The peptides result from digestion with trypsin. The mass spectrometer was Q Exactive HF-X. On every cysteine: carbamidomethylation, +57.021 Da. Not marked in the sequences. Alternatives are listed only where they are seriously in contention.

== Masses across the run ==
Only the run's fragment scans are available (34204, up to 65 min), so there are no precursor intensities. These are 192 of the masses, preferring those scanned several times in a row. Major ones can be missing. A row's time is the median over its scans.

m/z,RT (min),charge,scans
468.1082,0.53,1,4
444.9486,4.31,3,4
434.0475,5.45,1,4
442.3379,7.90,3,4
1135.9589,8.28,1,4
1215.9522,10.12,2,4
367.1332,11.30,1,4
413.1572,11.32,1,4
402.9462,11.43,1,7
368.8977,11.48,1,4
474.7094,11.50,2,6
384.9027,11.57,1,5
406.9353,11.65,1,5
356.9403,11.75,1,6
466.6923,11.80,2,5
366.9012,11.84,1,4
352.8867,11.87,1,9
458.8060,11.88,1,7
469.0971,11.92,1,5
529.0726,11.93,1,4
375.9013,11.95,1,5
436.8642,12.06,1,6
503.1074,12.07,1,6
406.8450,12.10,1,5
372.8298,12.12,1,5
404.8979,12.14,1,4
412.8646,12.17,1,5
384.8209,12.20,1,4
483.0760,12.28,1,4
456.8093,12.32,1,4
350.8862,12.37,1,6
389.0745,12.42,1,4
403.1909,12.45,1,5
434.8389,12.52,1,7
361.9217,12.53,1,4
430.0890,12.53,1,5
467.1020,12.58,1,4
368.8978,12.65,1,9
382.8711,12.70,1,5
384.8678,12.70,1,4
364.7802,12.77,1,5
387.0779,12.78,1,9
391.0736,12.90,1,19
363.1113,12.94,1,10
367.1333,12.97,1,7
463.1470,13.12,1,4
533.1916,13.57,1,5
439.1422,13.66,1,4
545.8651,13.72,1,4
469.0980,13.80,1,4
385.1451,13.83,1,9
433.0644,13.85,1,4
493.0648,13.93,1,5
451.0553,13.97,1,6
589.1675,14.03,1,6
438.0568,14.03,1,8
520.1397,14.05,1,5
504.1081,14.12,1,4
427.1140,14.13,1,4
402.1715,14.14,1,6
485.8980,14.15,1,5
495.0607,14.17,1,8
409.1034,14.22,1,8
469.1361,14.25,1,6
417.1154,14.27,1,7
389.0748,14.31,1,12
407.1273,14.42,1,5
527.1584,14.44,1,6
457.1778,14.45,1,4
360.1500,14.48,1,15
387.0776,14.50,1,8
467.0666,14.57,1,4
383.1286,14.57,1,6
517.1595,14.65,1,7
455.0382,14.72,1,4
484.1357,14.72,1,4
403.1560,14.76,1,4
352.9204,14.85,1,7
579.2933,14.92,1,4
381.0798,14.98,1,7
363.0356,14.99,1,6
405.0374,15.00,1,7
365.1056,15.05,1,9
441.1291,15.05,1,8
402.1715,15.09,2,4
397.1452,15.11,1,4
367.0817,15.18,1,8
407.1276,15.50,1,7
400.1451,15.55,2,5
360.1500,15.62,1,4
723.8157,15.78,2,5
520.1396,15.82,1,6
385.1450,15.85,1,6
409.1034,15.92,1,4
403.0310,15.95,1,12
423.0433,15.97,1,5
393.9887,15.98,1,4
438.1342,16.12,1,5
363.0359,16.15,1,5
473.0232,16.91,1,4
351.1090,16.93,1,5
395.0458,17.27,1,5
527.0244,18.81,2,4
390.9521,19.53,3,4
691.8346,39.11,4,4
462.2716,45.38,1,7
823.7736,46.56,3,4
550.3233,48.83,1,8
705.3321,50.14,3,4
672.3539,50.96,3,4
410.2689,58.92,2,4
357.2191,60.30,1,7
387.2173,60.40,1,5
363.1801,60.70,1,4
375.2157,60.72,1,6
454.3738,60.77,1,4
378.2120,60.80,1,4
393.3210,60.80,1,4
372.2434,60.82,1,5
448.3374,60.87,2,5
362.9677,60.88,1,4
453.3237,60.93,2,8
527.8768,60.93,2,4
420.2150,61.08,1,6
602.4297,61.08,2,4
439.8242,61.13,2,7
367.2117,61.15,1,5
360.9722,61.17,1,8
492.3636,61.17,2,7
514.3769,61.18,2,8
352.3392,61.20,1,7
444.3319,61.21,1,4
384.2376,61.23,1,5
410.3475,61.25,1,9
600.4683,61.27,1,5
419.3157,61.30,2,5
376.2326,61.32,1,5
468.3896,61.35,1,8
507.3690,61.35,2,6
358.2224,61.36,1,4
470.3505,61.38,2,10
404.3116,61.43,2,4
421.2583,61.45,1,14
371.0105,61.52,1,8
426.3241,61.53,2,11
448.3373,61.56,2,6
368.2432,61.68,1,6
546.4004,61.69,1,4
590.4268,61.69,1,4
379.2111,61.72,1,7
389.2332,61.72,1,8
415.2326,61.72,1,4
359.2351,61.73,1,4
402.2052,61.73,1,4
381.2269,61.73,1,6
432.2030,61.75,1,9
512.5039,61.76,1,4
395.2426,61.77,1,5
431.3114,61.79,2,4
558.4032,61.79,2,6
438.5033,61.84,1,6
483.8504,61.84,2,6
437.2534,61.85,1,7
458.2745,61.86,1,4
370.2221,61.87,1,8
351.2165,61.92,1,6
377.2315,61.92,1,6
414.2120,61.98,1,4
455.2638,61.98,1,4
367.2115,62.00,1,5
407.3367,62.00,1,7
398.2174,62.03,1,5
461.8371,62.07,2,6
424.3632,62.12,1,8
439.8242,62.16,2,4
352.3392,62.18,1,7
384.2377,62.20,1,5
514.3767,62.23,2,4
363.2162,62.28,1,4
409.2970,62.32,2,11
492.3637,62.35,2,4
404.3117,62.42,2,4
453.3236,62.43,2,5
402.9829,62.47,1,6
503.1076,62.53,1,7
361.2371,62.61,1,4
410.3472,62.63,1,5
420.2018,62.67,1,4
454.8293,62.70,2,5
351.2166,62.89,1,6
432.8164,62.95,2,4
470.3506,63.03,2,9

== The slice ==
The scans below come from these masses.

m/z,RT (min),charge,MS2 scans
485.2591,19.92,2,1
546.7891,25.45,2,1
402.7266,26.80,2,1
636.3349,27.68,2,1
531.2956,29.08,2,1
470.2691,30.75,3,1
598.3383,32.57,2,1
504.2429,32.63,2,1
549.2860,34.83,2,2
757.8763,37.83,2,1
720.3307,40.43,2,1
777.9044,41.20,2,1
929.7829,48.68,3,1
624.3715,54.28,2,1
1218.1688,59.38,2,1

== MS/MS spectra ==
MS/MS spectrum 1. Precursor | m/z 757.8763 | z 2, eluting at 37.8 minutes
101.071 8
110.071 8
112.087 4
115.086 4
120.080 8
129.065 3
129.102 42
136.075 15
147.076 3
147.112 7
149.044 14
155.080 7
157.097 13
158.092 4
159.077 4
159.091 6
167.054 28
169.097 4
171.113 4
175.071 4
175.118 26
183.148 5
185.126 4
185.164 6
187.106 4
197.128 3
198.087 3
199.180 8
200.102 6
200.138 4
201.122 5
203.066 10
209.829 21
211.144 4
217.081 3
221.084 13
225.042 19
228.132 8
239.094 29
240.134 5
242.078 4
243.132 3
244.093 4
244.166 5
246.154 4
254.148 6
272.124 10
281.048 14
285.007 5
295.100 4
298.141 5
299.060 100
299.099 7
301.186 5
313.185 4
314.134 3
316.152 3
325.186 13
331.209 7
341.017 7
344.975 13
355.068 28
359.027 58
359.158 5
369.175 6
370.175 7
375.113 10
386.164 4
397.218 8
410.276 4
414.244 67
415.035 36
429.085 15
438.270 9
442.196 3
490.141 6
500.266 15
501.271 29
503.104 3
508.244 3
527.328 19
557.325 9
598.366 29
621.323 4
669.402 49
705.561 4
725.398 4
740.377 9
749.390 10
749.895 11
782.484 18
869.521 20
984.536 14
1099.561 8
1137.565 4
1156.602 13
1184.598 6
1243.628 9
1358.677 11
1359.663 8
What each peak is: {"112.087": "immonium R-NH3", "129.102": "a2", "157.097": "b2", "158.092": "y1-NH3", "175.118": "y1", "240.134": "PAA internal", "246.154": "y2", "272.124": "b3", "298.141": "DSL-H2O internal", "316.152": "DSL internal", "359.158": "b4", "375.113": "DSGD internal", "397.218": "y4-NH3", "414.244": "y4", "527.328": "y5", "598.366": "y6", "669.402": "y7", "782.484": "y8", "869.521": "y9", "984.536": "y10", "1099.561": "y11", "1156.602": "y12", "1243.628": "y13"}
ID: GVDSGDDSLAALPAAR, high

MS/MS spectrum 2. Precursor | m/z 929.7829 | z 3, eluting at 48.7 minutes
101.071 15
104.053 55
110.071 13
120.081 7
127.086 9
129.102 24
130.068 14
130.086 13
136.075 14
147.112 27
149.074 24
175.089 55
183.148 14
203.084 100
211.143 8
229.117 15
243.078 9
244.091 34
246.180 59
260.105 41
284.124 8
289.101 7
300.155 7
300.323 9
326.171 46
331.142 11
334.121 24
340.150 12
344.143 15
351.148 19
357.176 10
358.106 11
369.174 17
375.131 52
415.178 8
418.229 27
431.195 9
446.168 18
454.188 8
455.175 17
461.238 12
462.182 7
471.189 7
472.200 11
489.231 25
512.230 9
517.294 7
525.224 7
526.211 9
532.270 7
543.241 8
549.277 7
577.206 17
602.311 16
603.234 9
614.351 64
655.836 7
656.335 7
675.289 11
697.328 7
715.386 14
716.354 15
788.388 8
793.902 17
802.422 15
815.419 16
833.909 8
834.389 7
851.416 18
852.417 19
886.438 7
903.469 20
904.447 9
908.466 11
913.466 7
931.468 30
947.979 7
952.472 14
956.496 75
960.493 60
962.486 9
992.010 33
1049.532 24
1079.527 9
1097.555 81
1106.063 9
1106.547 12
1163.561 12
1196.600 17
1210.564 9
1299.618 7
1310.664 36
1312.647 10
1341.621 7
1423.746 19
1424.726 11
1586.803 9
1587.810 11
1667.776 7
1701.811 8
What each peak is: {"101.071": "immonium Q", "104.053": "immonium M", "110.071": "immonium H", "129.102": "y1-H2O", "130.086": "y1-NH3", "136.075": "immonium Y", "147.112": "y1", "175.089": "a2", "183.148": "PI-CO internal", "203.084": "b2", "211.143": "PI internal", "229.117": "DL internal", "244.091": "QD internal", "246.180": "y2", "260.105": "MQ internal", "284.124": "DAP internal", "300.155": "LDA internal", "326.171": "PID internal", "331.142": "AMQ internal", "334.121": "b3", "344.143": "DLD internal", "357.176": "QDL internal", "369.174": "PVGD internal", "375.131": "MQD internal", "415.178": "DLDA internal", "418.229": "y4", "446.168": "AMQD internal", "462.182": "b4", "472.200": "QDLD internal", "489.231": "PIDY internal", "517.294": "y5", "549.277": "y11^2", "577.206": "b5", "602.311": "PIDYI internal", "614.351": "y6", "655.836": "y13^2", "656.335": "y13^2+i", "715.386": "y7", "716.354": "PIDYIN internal", "793.902": "y15^2", "802.422": "y8", "851.416": "y16^2", "886.438": "y9-NH3", "903.469": "y9", "947.979": "y18-NH3^2", "956.496": "y18^2", "960.493": "y10", "992.010": "y19^2", "1049.532": "y20^2", "1079.527": "y11-H2O", "1097.555": "y11", "1106.063": "y21^2", "1163.561": "y22^2", "1196.600": "y12", "1310.664": "y13", "1423.746": "y14", "1586.803": "y15", "1587.810": "y15+i", "1701.811": "y16"}
ID: MAMQDLDAPIDYINVHGTSTPVGDVK, high

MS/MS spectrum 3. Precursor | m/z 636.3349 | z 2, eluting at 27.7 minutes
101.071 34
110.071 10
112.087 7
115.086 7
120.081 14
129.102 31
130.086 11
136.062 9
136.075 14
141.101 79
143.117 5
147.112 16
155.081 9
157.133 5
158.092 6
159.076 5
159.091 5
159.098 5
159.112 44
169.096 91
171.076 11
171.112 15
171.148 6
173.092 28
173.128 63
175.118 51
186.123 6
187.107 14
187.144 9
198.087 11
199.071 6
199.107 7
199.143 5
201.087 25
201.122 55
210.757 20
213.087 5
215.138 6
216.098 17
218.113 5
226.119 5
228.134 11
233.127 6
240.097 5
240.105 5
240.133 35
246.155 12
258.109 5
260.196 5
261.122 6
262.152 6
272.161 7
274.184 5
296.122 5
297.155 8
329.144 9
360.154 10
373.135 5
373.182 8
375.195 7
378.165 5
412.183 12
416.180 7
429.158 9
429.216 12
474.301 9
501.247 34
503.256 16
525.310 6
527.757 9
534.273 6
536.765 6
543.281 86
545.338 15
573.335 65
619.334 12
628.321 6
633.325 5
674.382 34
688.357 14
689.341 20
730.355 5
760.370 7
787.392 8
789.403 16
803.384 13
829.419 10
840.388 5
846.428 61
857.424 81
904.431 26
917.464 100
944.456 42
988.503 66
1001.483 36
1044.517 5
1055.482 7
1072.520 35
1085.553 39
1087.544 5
What each peak is: {"112.087": "immonium R-NH3", "158.092": "y1-NH3", "159.112": "a2", "169.096": "b2-H2O", "175.118": "y1", "187.107": "b2", "240.133": "PAA internal", "272.161": "ATV internal", "274.184": "y2", "297.155": "PAAG internal", "373.135": "AGDE internal", "412.183": "PAAGD internal", "474.301": "y4", "534.273": "y11-H2O^2", "543.281": "y11^2", "545.338": "y5", "674.382": "y6", "789.403": "y7", "846.428": "y8", "917.464": "y9", "988.503": "y10", "1085.553": "y11"}
ID: SVPAAGDEATVVR, high

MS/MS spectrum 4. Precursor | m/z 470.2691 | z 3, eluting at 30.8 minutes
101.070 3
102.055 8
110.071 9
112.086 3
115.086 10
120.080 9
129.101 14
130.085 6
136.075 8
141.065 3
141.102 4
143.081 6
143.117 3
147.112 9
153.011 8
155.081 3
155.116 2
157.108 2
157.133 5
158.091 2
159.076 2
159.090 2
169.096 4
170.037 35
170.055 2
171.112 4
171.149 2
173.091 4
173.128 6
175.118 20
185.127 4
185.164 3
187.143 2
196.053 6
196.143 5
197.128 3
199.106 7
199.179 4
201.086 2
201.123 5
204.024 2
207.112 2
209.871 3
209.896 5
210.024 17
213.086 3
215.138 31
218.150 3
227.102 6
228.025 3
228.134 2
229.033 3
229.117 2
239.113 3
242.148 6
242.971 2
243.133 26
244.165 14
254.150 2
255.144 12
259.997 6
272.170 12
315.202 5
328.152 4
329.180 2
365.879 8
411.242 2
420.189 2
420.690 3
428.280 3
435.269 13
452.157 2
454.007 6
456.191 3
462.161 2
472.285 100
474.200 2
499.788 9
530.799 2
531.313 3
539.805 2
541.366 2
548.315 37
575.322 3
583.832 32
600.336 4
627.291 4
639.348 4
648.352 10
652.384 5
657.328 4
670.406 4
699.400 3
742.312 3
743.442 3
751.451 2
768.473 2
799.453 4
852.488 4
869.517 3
What each peak is: {"101.070": "immonium Q", "102.055": "immonium E", "112.086": "immonium R-NH3", "157.108": "y1-H2O", "158.091": "y1-NH3", "175.118": "y1", "215.138": "a2", "243.133": "b2", "255.144": "y2-NH3", "272.170": "y2", "329.180": "TVQ internal", "365.879": "y9^3", "411.242": "y3-NH3", "435.269": "y7^2", "499.788": "y8^2", "539.805": "y9-NH3^2", "548.315": "y9^2", "575.322": "y10-NH3^2", "583.832": "y10^2", "639.348": "y11-H2O^2", "648.352": "y11^2", "652.384": "y5-NH3", "751.451": "y6-NH3", "768.473": "y6", "852.488": "y7-NH3", "869.517": "y7"}
ID: LEAPETVQIRPR, high

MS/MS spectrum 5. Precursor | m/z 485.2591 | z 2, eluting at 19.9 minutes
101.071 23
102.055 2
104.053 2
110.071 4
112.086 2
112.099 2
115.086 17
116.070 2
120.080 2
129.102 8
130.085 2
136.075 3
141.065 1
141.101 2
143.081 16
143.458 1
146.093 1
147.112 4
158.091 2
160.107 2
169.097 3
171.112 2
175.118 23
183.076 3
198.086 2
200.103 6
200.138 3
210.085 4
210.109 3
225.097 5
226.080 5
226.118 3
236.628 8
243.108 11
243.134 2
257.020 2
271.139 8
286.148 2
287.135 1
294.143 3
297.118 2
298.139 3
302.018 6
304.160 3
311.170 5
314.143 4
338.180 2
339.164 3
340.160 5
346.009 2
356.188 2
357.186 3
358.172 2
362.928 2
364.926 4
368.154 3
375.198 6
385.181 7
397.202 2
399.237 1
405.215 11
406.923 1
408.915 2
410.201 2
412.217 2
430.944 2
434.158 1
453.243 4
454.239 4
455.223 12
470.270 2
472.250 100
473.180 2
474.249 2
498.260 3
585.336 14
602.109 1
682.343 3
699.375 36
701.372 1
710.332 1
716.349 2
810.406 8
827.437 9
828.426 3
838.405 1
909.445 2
What each peak is: {"101.071": "immonium Q", "102.055": "immonium E", "112.086": "immonium R-NH3", "115.086": "a2", "141.101": "PA-CO internal", "143.081": "b2", "158.091": "y1-NH3", "169.097": "PA internal", "175.118": "y1", "200.103": "AQ internal", "236.628": "y4^2", "243.108": "QN internal", "271.139": "b3", "286.148": "y2-H2O", "287.135": "y2-NH3", "298.139": "PAE internal", "304.160": "y2", "314.143": "AQN internal", "356.188": "QNI internal", "357.186": "y3-H2O", "358.172": "y3-NH3", "368.154": "b4-NH3", "375.198": "y3", "385.181": "b4", "405.215": "y7-H2O^2", "453.243": "QNIP internal", "454.239": "y4-H2O", "455.223": "y4-NH3", "470.270": "a5", "472.250": "y4", "498.260": "b5", "585.336": "y5", "682.343": "y6-NH3", "699.375": "y6", "810.406": "y7-NH3", "827.437": "y7"}
ID: AAQNIPAER, high

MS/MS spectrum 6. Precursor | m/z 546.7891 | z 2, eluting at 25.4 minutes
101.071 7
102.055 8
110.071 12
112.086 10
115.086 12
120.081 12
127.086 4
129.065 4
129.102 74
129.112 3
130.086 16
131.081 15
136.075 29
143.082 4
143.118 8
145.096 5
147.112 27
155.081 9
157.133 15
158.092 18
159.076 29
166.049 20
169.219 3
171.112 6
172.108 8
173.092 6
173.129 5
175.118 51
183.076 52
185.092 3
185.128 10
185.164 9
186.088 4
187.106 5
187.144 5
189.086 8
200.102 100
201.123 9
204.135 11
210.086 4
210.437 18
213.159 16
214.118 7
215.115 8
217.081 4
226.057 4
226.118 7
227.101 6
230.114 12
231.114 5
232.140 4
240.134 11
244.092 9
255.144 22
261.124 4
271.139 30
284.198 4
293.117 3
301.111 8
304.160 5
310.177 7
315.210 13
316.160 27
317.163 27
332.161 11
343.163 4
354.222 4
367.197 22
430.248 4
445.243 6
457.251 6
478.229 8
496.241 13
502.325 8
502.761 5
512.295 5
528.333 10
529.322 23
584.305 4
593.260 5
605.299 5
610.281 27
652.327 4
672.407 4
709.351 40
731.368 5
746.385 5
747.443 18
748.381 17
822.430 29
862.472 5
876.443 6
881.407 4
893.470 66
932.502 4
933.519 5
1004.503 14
What each peak is: {"101.071": "immonium Q", "102.055": "immonium E", "129.102": "y1-H2O", "130.086": "y1-NH3", "136.075": "immonium Y", "147.112": "y1", "172.108": "a2", "183.076": "b2-NH3", "200.102": "b2", "271.139": "b3", "284.198": "AIV internal", "301.111": "NEG internal", "310.177": "y2", "343.163": "VNE internal", "367.197": "y3", "478.229": "y4-H2O", "496.241": "y4", "502.761": "y9-NH3^2", "593.260": "y5-NH3", "610.281": "y5", "709.351": "y6", "822.430": "y7", "876.443": "y8-NH3", "893.470": "y8", "1004.503": "y9-NH3"}
ID: AQAIVNEGYK, high

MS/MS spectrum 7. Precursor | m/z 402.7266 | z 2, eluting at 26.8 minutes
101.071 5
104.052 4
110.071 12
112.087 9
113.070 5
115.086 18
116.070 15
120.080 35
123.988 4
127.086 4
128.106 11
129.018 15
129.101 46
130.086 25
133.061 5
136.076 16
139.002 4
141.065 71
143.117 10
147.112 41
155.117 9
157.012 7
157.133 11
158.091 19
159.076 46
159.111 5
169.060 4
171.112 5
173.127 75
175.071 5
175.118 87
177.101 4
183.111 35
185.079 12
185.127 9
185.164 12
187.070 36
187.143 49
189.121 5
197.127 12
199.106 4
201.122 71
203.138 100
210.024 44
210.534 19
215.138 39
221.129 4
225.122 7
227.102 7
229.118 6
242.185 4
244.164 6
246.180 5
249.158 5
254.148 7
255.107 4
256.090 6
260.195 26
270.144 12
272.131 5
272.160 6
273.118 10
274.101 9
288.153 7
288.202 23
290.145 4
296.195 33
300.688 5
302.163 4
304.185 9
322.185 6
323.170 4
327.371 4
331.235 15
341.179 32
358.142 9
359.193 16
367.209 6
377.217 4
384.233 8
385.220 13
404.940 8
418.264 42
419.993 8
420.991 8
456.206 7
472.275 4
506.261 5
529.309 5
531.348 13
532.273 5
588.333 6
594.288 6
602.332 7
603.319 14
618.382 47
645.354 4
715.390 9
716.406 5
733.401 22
What each peak is: {"129.101": "y1-H2O", "130.086": "y1-NH3", "147.112": "y1", "159.076": "a2", "169.060": "b2-H2O", "187.070": "b2", "201.122": "y4-NH3^2", "242.185": "y2-H2O", "254.148": "LSA-H2O internal", "256.090": "b3-H2O", "260.195": "y2", "270.144": "SLS-H2O internal", "272.160": "LSA internal", "274.101": "b3", "288.153": "SLS internal", "300.688": "y6-H2O^2", "331.235": "y3", "359.193": "SLSA internal", "367.209": "y7^2", "418.264": "y4", "456.206": "b5-H2O", "531.348": "y5", "618.382": "y6", "715.390": "y7-H2O", "733.401": "y7"}
ID: ADSLSAIK, high

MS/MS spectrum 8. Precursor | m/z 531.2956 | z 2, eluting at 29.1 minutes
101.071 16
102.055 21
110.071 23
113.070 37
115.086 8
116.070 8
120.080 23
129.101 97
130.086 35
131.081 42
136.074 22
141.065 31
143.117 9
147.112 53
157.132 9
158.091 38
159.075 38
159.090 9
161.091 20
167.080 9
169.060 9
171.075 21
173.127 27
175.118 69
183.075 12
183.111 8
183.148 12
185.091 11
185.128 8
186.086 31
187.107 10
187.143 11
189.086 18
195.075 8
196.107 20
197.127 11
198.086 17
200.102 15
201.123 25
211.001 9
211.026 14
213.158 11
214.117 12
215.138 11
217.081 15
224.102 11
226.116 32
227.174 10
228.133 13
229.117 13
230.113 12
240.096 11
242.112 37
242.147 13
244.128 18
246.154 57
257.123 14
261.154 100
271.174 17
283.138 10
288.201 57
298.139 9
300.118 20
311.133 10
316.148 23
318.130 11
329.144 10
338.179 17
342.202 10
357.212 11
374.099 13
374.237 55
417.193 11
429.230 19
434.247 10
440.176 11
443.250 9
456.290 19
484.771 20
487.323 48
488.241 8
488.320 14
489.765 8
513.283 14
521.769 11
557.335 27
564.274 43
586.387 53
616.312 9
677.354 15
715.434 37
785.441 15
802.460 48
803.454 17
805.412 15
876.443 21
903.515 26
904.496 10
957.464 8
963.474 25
What each peak is: {"102.055": "immonium E", "129.101": "y1-H2O", "130.086": "y1-NH3", "131.081": "a2", "141.065": "b2-H2O", "147.112": "y1", "159.075": "b2", "242.112": "b3-H2O", "244.128": "y2-NH3", "261.154": "y2", "298.139": "SEV-H2O internal", "300.118": "TSE-H2O internal", "316.148": "SEV internal", "318.130": "TSE internal", "329.144": "b4-H2O", "342.202": "EVL internal", "357.212": "y3-NH3", "374.237": "y3", "417.193": "TSEV internal", "429.230": "SEVL internal", "443.250": "y8-H2O^2", "487.323": "y4", "586.387": "y5", "715.434": "y6", "785.441": "y7-NH3", "802.460": "y7", "903.515": "y8"}
ID: GTTSEVLLNK, high

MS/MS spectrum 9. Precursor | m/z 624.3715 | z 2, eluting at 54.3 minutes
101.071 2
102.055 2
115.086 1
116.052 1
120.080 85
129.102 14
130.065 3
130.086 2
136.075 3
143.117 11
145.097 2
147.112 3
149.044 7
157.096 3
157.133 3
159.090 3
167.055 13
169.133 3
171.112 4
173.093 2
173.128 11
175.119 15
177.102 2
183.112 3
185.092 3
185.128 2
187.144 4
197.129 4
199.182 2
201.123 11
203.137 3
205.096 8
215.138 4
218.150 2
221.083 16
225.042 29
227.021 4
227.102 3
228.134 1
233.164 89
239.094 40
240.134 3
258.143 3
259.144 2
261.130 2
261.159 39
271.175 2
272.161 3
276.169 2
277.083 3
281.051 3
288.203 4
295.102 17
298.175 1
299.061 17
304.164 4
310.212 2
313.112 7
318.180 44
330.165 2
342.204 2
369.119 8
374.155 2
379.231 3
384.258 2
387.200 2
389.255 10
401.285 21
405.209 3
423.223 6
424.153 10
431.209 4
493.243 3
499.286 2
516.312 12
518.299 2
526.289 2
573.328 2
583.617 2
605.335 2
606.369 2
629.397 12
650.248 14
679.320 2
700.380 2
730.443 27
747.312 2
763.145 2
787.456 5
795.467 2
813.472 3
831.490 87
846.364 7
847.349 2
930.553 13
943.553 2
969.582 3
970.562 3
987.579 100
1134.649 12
What each peak is: no ion series assigned
ID: unassigned

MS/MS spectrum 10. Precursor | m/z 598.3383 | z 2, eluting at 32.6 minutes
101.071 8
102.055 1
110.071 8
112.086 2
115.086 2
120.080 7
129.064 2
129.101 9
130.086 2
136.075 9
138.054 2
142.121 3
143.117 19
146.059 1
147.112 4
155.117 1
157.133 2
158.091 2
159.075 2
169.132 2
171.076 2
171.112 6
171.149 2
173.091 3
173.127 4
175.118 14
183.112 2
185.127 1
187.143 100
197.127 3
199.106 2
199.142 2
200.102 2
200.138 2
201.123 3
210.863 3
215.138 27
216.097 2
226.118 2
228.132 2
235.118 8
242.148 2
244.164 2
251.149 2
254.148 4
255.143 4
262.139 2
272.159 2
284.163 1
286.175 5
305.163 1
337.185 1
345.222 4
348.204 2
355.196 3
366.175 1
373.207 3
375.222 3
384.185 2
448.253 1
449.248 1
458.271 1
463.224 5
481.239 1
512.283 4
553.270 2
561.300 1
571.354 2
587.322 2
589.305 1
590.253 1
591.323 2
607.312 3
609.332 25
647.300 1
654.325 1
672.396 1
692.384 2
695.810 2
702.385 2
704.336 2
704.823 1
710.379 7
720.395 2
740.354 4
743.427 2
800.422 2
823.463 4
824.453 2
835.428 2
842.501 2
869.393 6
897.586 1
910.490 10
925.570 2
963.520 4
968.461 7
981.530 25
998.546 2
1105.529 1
What each peak is: {"110.071": "immonium H", "129.101": "y1-H2O", "130.086": "y1-NH3", "147.112": "y1", "157.133": "IA-CO internal", "159.075": "AS internal", "171.112": "TP-CO internal", "173.127": "SL-CO internal", "183.112": "SL-H2O internal", "185.127": "IA internal", "187.143": "a2", "197.127": "b2-H2O", "199.106": "TP internal", "201.123": "SL internal", "215.138": "b2", "235.118": "PH internal", "251.149": "HL internal", "254.148": "IAS-H2O internal", "262.139": "y2", "272.159": "IAS internal", "286.175": "b3", "348.204": "PHL internal", "355.196": "b4-H2O", "366.175": "HLD internal", "373.207": "b4", "375.222": "y3", "449.248": "LTPH internal", "463.224": "PHLD internal", "512.283": "y4", "591.323": "y5-H2O", "609.332": "y5", "710.379": "y6", "823.463": "y7", "910.490": "y8", "963.520": "y9-H2O", "981.530": "y9"}
ID: TIASLTPHLDK, high

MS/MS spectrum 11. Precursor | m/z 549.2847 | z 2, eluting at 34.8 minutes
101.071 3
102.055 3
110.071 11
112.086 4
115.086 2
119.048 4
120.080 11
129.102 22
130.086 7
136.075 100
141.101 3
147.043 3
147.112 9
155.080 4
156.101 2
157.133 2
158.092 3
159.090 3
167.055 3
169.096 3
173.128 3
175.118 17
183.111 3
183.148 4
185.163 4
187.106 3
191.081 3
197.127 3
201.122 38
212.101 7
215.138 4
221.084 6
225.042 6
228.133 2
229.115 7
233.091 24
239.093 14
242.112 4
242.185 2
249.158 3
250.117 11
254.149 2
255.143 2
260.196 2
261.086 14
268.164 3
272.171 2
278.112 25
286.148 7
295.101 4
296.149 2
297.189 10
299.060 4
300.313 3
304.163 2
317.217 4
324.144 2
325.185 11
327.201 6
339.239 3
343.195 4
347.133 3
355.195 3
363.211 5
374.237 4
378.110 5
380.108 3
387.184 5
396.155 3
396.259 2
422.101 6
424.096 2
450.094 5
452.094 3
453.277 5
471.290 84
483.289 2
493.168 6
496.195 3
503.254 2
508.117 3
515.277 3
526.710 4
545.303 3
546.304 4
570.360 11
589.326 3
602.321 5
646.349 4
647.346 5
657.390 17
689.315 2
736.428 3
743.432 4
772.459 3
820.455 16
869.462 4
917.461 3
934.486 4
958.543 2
What each peak is: {"129.102": "y1-H2O", "130.086": "y1-NH3", "136.075": "immonium Y", "147.112": "y1", "155.080": "PG internal", "169.096": "SV-H2O internal", "187.106": "SV internal", "197.127": "VP internal", "212.101": "PGG internal", "228.133": "GGL internal", "242.185": "y2-H2O", "250.117": "a2", "254.149": "VPG internal", "260.196": "y2", "261.086": "b2-NH3", "278.112": "b2", "317.217": "y3", "325.185": "PGGL internal", "374.237": "y4", "471.290": "y5", "570.360": "y6", "657.390": "y7", "820.455": "y8", "917.461": "y9-NH3"}
ID: YNYSVPGGLK, high

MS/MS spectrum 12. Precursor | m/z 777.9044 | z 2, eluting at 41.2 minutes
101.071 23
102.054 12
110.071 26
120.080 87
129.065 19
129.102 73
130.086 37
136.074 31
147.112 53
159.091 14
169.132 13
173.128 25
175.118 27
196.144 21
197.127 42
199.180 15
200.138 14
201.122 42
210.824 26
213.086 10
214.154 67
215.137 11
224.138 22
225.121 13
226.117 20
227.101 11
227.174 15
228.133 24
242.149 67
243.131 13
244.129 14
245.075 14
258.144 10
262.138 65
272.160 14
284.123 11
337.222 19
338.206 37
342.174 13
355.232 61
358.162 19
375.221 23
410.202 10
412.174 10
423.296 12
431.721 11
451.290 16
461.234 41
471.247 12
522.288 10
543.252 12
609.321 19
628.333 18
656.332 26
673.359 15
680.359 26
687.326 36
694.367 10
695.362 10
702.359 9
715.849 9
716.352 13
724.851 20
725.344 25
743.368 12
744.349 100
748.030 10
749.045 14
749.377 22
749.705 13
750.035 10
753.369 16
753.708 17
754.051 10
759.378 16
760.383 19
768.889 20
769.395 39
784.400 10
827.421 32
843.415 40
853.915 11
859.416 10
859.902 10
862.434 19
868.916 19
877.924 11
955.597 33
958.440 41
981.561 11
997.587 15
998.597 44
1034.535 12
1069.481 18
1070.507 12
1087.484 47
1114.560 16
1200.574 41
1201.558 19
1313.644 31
What each peak is: {"101.071": "a1", "102.054": "immonium E", "129.102": "y1-H2O", "130.086": "y1-NH3", "147.112": "y1", "214.154": "a2", "224.138": "b2-H2O", "225.121": "b2-NH3", "242.149": "b2", "258.144": "y2-H2O", "284.123": "GPE internal", "337.222": "b3-H2O", "338.206": "b3-NH3", "355.232": "b3", "358.162": "LED internal", "451.290": "b4-NH3", "461.234": "y4", "687.326": "y6", "694.367": "b6-H2O", "695.362": "b6-NH3", "744.349": "y7", "768.889": "precursor-H2O^2", "843.415": "y8", "958.440": "y9", "1069.481": "y10-H2O", "1087.484": "y10", "1200.574": "y11", "1313.644": "y12"}
ID: QLLLEDVGPEGQEK, high

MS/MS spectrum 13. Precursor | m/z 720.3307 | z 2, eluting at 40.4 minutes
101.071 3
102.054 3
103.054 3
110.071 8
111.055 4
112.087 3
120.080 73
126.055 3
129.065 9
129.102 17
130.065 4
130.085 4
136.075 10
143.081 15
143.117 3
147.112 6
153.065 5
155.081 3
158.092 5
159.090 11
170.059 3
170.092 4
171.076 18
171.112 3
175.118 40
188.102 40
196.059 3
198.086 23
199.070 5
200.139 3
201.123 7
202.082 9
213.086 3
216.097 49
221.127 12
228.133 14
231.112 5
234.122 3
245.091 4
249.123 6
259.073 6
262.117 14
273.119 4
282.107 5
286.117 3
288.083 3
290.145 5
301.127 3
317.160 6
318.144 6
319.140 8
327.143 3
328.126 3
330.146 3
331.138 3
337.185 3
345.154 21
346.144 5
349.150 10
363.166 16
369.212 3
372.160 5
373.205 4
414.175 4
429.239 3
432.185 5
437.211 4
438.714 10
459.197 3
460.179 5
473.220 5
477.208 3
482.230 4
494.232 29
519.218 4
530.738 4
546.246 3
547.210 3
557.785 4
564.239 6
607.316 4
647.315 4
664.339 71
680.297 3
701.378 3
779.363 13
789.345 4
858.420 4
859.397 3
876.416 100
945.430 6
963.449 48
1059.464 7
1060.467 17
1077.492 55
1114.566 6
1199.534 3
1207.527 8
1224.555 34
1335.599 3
What each peak is: {"112.087": "immonium R-NH3", "120.080": "immonium F", "143.117": "GL-CO internal", "158.092": "y1-NH3", "171.112": "GL internal", "175.118": "y1", "188.102": "a2", "198.086": "b2-H2O", "199.070": "b2-NH3", "202.082": "NS internal", "213.086": "PD internal", "216.097": "b2", "221.127": "TF-CO internal", "228.133": "GLG internal", "231.112": "TF-H2O internal", "234.122": "FN-CO internal", "249.123": "TF internal", "262.117": "FN internal", "273.119": "y2-NH3", "290.145": "y2", "331.138": "FNS-H2O internal", "345.154": "b3-H2O", "346.144": "b3-NH3", "349.150": "FNS internal", "363.166": "b3", "437.211": "y3", "438.714": "y8^2", "459.197": "b4-H2O", "460.179": "b4-NH3", "473.220": "y9-H2O^2", "477.208": "b4", "482.230": "y9^2", "494.232": "y4", "530.738": "y10-NH3^2", "547.210": "b5-NH3", "564.239": "b5", "607.316": "y5", "647.315": "y6-NH3", "664.339": "y6", "779.363": "y7", "859.397": "y8-NH3", "876.416": "y8", "945.430": "y9-H2O", "963.449": "y9", "1060.467": "y10-NH3", "1077.492": "y10", "1207.527": "y11-NH3", "1224.555": "y11"}
ID: NTFNSPDGLGFDR, high

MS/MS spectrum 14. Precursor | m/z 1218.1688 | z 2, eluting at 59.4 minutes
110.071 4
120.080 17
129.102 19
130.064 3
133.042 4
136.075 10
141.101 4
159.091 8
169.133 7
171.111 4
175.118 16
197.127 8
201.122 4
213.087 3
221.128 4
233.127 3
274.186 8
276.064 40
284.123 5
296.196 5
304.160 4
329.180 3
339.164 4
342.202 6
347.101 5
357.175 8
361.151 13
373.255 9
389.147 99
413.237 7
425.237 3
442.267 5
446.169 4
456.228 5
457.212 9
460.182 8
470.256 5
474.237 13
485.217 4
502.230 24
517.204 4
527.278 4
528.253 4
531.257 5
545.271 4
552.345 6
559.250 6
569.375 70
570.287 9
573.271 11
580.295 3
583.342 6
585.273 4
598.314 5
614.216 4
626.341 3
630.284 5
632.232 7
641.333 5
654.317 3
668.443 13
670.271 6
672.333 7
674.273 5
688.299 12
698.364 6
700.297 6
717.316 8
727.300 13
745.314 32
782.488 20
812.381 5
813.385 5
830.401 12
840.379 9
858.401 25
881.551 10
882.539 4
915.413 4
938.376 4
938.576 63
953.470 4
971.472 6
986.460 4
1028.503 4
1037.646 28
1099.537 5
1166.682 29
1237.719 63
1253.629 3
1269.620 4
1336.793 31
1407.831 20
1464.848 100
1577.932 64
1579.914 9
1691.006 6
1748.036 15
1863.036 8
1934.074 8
What each peak is: {"133.042": "a1", "169.133": "VP-CO internal", "171.111": "GI internal", "175.118": "y1", "197.127": "VP internal", "274.186": "y2", "276.064": "b2", "296.196": "VPV internal", "342.202": "DLI internal", "357.175": "IADG internal", "361.151": "a3", "373.255": "y3", "389.147": "b3", "413.237": "DLIA internal", "474.237": "a4", "502.230": "b4", "545.271": "a5", "552.345": "y5-NH3", "569.375": "y5", "573.271": "b5", "668.443": "y6", "688.299": "b6", "717.316": "a7", "727.300": "b7-H2O", "745.314": "b7", "782.488": "y7", "830.401": "a8", "840.379": "b8-H2O", "858.401": "b8", "881.551": "y8", "938.576": "y9", "953.470": "b9-H2O", "971.472": "b9", "1028.503": "b10", "1037.646": "y10", "1099.537": "b11", "1166.682": "y11", "1237.719": "y12", "1336.793": "y13", "1407.831": "y14", "1464.848": "y15", "1577.932": "y16", "1691.006": "y17", "1748.036": "y18", "1934.074": "y20"}
ID: CDLIADGIIGAVAEVGVNVPVVVR, high

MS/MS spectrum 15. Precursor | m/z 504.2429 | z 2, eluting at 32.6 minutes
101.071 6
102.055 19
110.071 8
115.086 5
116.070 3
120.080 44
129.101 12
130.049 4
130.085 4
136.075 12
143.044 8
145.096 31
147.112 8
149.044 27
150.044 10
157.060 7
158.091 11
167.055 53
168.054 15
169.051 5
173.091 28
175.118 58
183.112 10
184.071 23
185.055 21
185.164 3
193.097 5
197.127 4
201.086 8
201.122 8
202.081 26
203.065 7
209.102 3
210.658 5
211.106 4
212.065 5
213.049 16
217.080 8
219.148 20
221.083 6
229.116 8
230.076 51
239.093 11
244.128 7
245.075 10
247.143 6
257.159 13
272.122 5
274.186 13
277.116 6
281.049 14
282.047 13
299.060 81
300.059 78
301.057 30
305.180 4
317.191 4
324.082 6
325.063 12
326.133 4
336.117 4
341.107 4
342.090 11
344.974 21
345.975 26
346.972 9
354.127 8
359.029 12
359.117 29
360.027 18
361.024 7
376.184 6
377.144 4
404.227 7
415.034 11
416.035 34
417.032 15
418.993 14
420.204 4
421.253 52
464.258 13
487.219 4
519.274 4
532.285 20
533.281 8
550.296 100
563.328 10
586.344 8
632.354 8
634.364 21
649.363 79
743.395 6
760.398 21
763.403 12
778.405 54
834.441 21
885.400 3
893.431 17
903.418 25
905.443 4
What each peak is: {"102.055": "immonium E", "120.080": "immonium F", "158.091": "y1-NH3", "175.118": "y1", "202.081": "a2", "212.065": "b2-H2O", "213.049": "b2-NH3", "230.076": "b2", "257.159": "y2-NH3", "274.186": "y2", "341.107": "b3-H2O", "342.090": "b3-NH3", "359.117": "b3", "376.184": "VEF internal", "404.227": "y3-NH3", "421.253": "y3", "532.285": "y4-H2O", "550.296": "y4", "649.363": "y5", "760.398": "y6-H2O", "778.405": "y6", "893.431": "y7"}
ID: NDEVEFVR, high

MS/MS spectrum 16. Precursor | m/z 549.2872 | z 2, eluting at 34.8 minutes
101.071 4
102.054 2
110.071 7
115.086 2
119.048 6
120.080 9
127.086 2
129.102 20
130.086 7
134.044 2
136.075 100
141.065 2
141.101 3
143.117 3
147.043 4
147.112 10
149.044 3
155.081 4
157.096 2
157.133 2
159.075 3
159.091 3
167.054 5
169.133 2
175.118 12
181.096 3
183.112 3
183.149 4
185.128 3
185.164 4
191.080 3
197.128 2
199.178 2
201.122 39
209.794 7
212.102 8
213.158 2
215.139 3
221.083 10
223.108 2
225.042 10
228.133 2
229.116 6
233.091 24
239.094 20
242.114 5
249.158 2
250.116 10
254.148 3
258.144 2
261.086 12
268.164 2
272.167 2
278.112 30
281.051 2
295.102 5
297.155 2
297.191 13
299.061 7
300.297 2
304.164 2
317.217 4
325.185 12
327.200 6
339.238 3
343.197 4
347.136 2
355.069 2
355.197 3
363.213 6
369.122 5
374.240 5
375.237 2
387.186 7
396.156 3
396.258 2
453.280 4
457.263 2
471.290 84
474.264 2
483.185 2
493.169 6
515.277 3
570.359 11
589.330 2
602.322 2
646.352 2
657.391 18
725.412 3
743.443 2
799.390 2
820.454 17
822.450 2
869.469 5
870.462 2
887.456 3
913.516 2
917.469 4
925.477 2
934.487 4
The same precursor as scan 11 and at about the same time. The peaks in common include scan 11's b2, y1, y3, y4, y5, y6, y7 and y8.
What each peak is: {"127.086": "PG-CO internal", "129.102": "y1-H2O", "130.086": "y1-NH3", "136.075": "immonium Y", "147.112": "y1", "155.081": "PG internal", "169.133": "VP-CO internal", "197.128": "VP internal", "212.102": "PGG internal", "228.133": "GGL internal", "250.116": "a2", "254.148": "VPG internal", "261.086": "b2-NH3", "278.112": "b2", "317.217": "y3", "325.185": "PGGL internal", "374.240": "y4", "471.290": "y5", "570.359": "y6", "657.391": "y7", "820.454": "y8", "917.469": "y9-NH3", "934.487": "y9"}
ID: YNYSVPGGLK, high

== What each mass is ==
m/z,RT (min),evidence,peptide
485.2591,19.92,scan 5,AAQNIPAER
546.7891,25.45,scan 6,AQAIVNEGYK
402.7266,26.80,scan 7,ADSLSAIK
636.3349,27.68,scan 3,SVPAAGDEATVVR
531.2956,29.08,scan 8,GTTSEVLLNK
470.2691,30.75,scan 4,LEAPETVQIRPR
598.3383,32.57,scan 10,TIASLTPHLDK
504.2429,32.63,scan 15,NDEVEFVR
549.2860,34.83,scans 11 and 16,YNYSVPGGLK
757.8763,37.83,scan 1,GVDSGDDSLAALPAAR
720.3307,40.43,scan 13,NTFNSPDGLGFDR
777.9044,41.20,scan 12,QLLLEDVGPEGQEK
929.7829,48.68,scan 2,MAMQDLDAPIDYINVHGTSTPVGDVK
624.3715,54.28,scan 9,no label
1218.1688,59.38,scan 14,CDLIADGIIGAVAEVGVNVPVVVR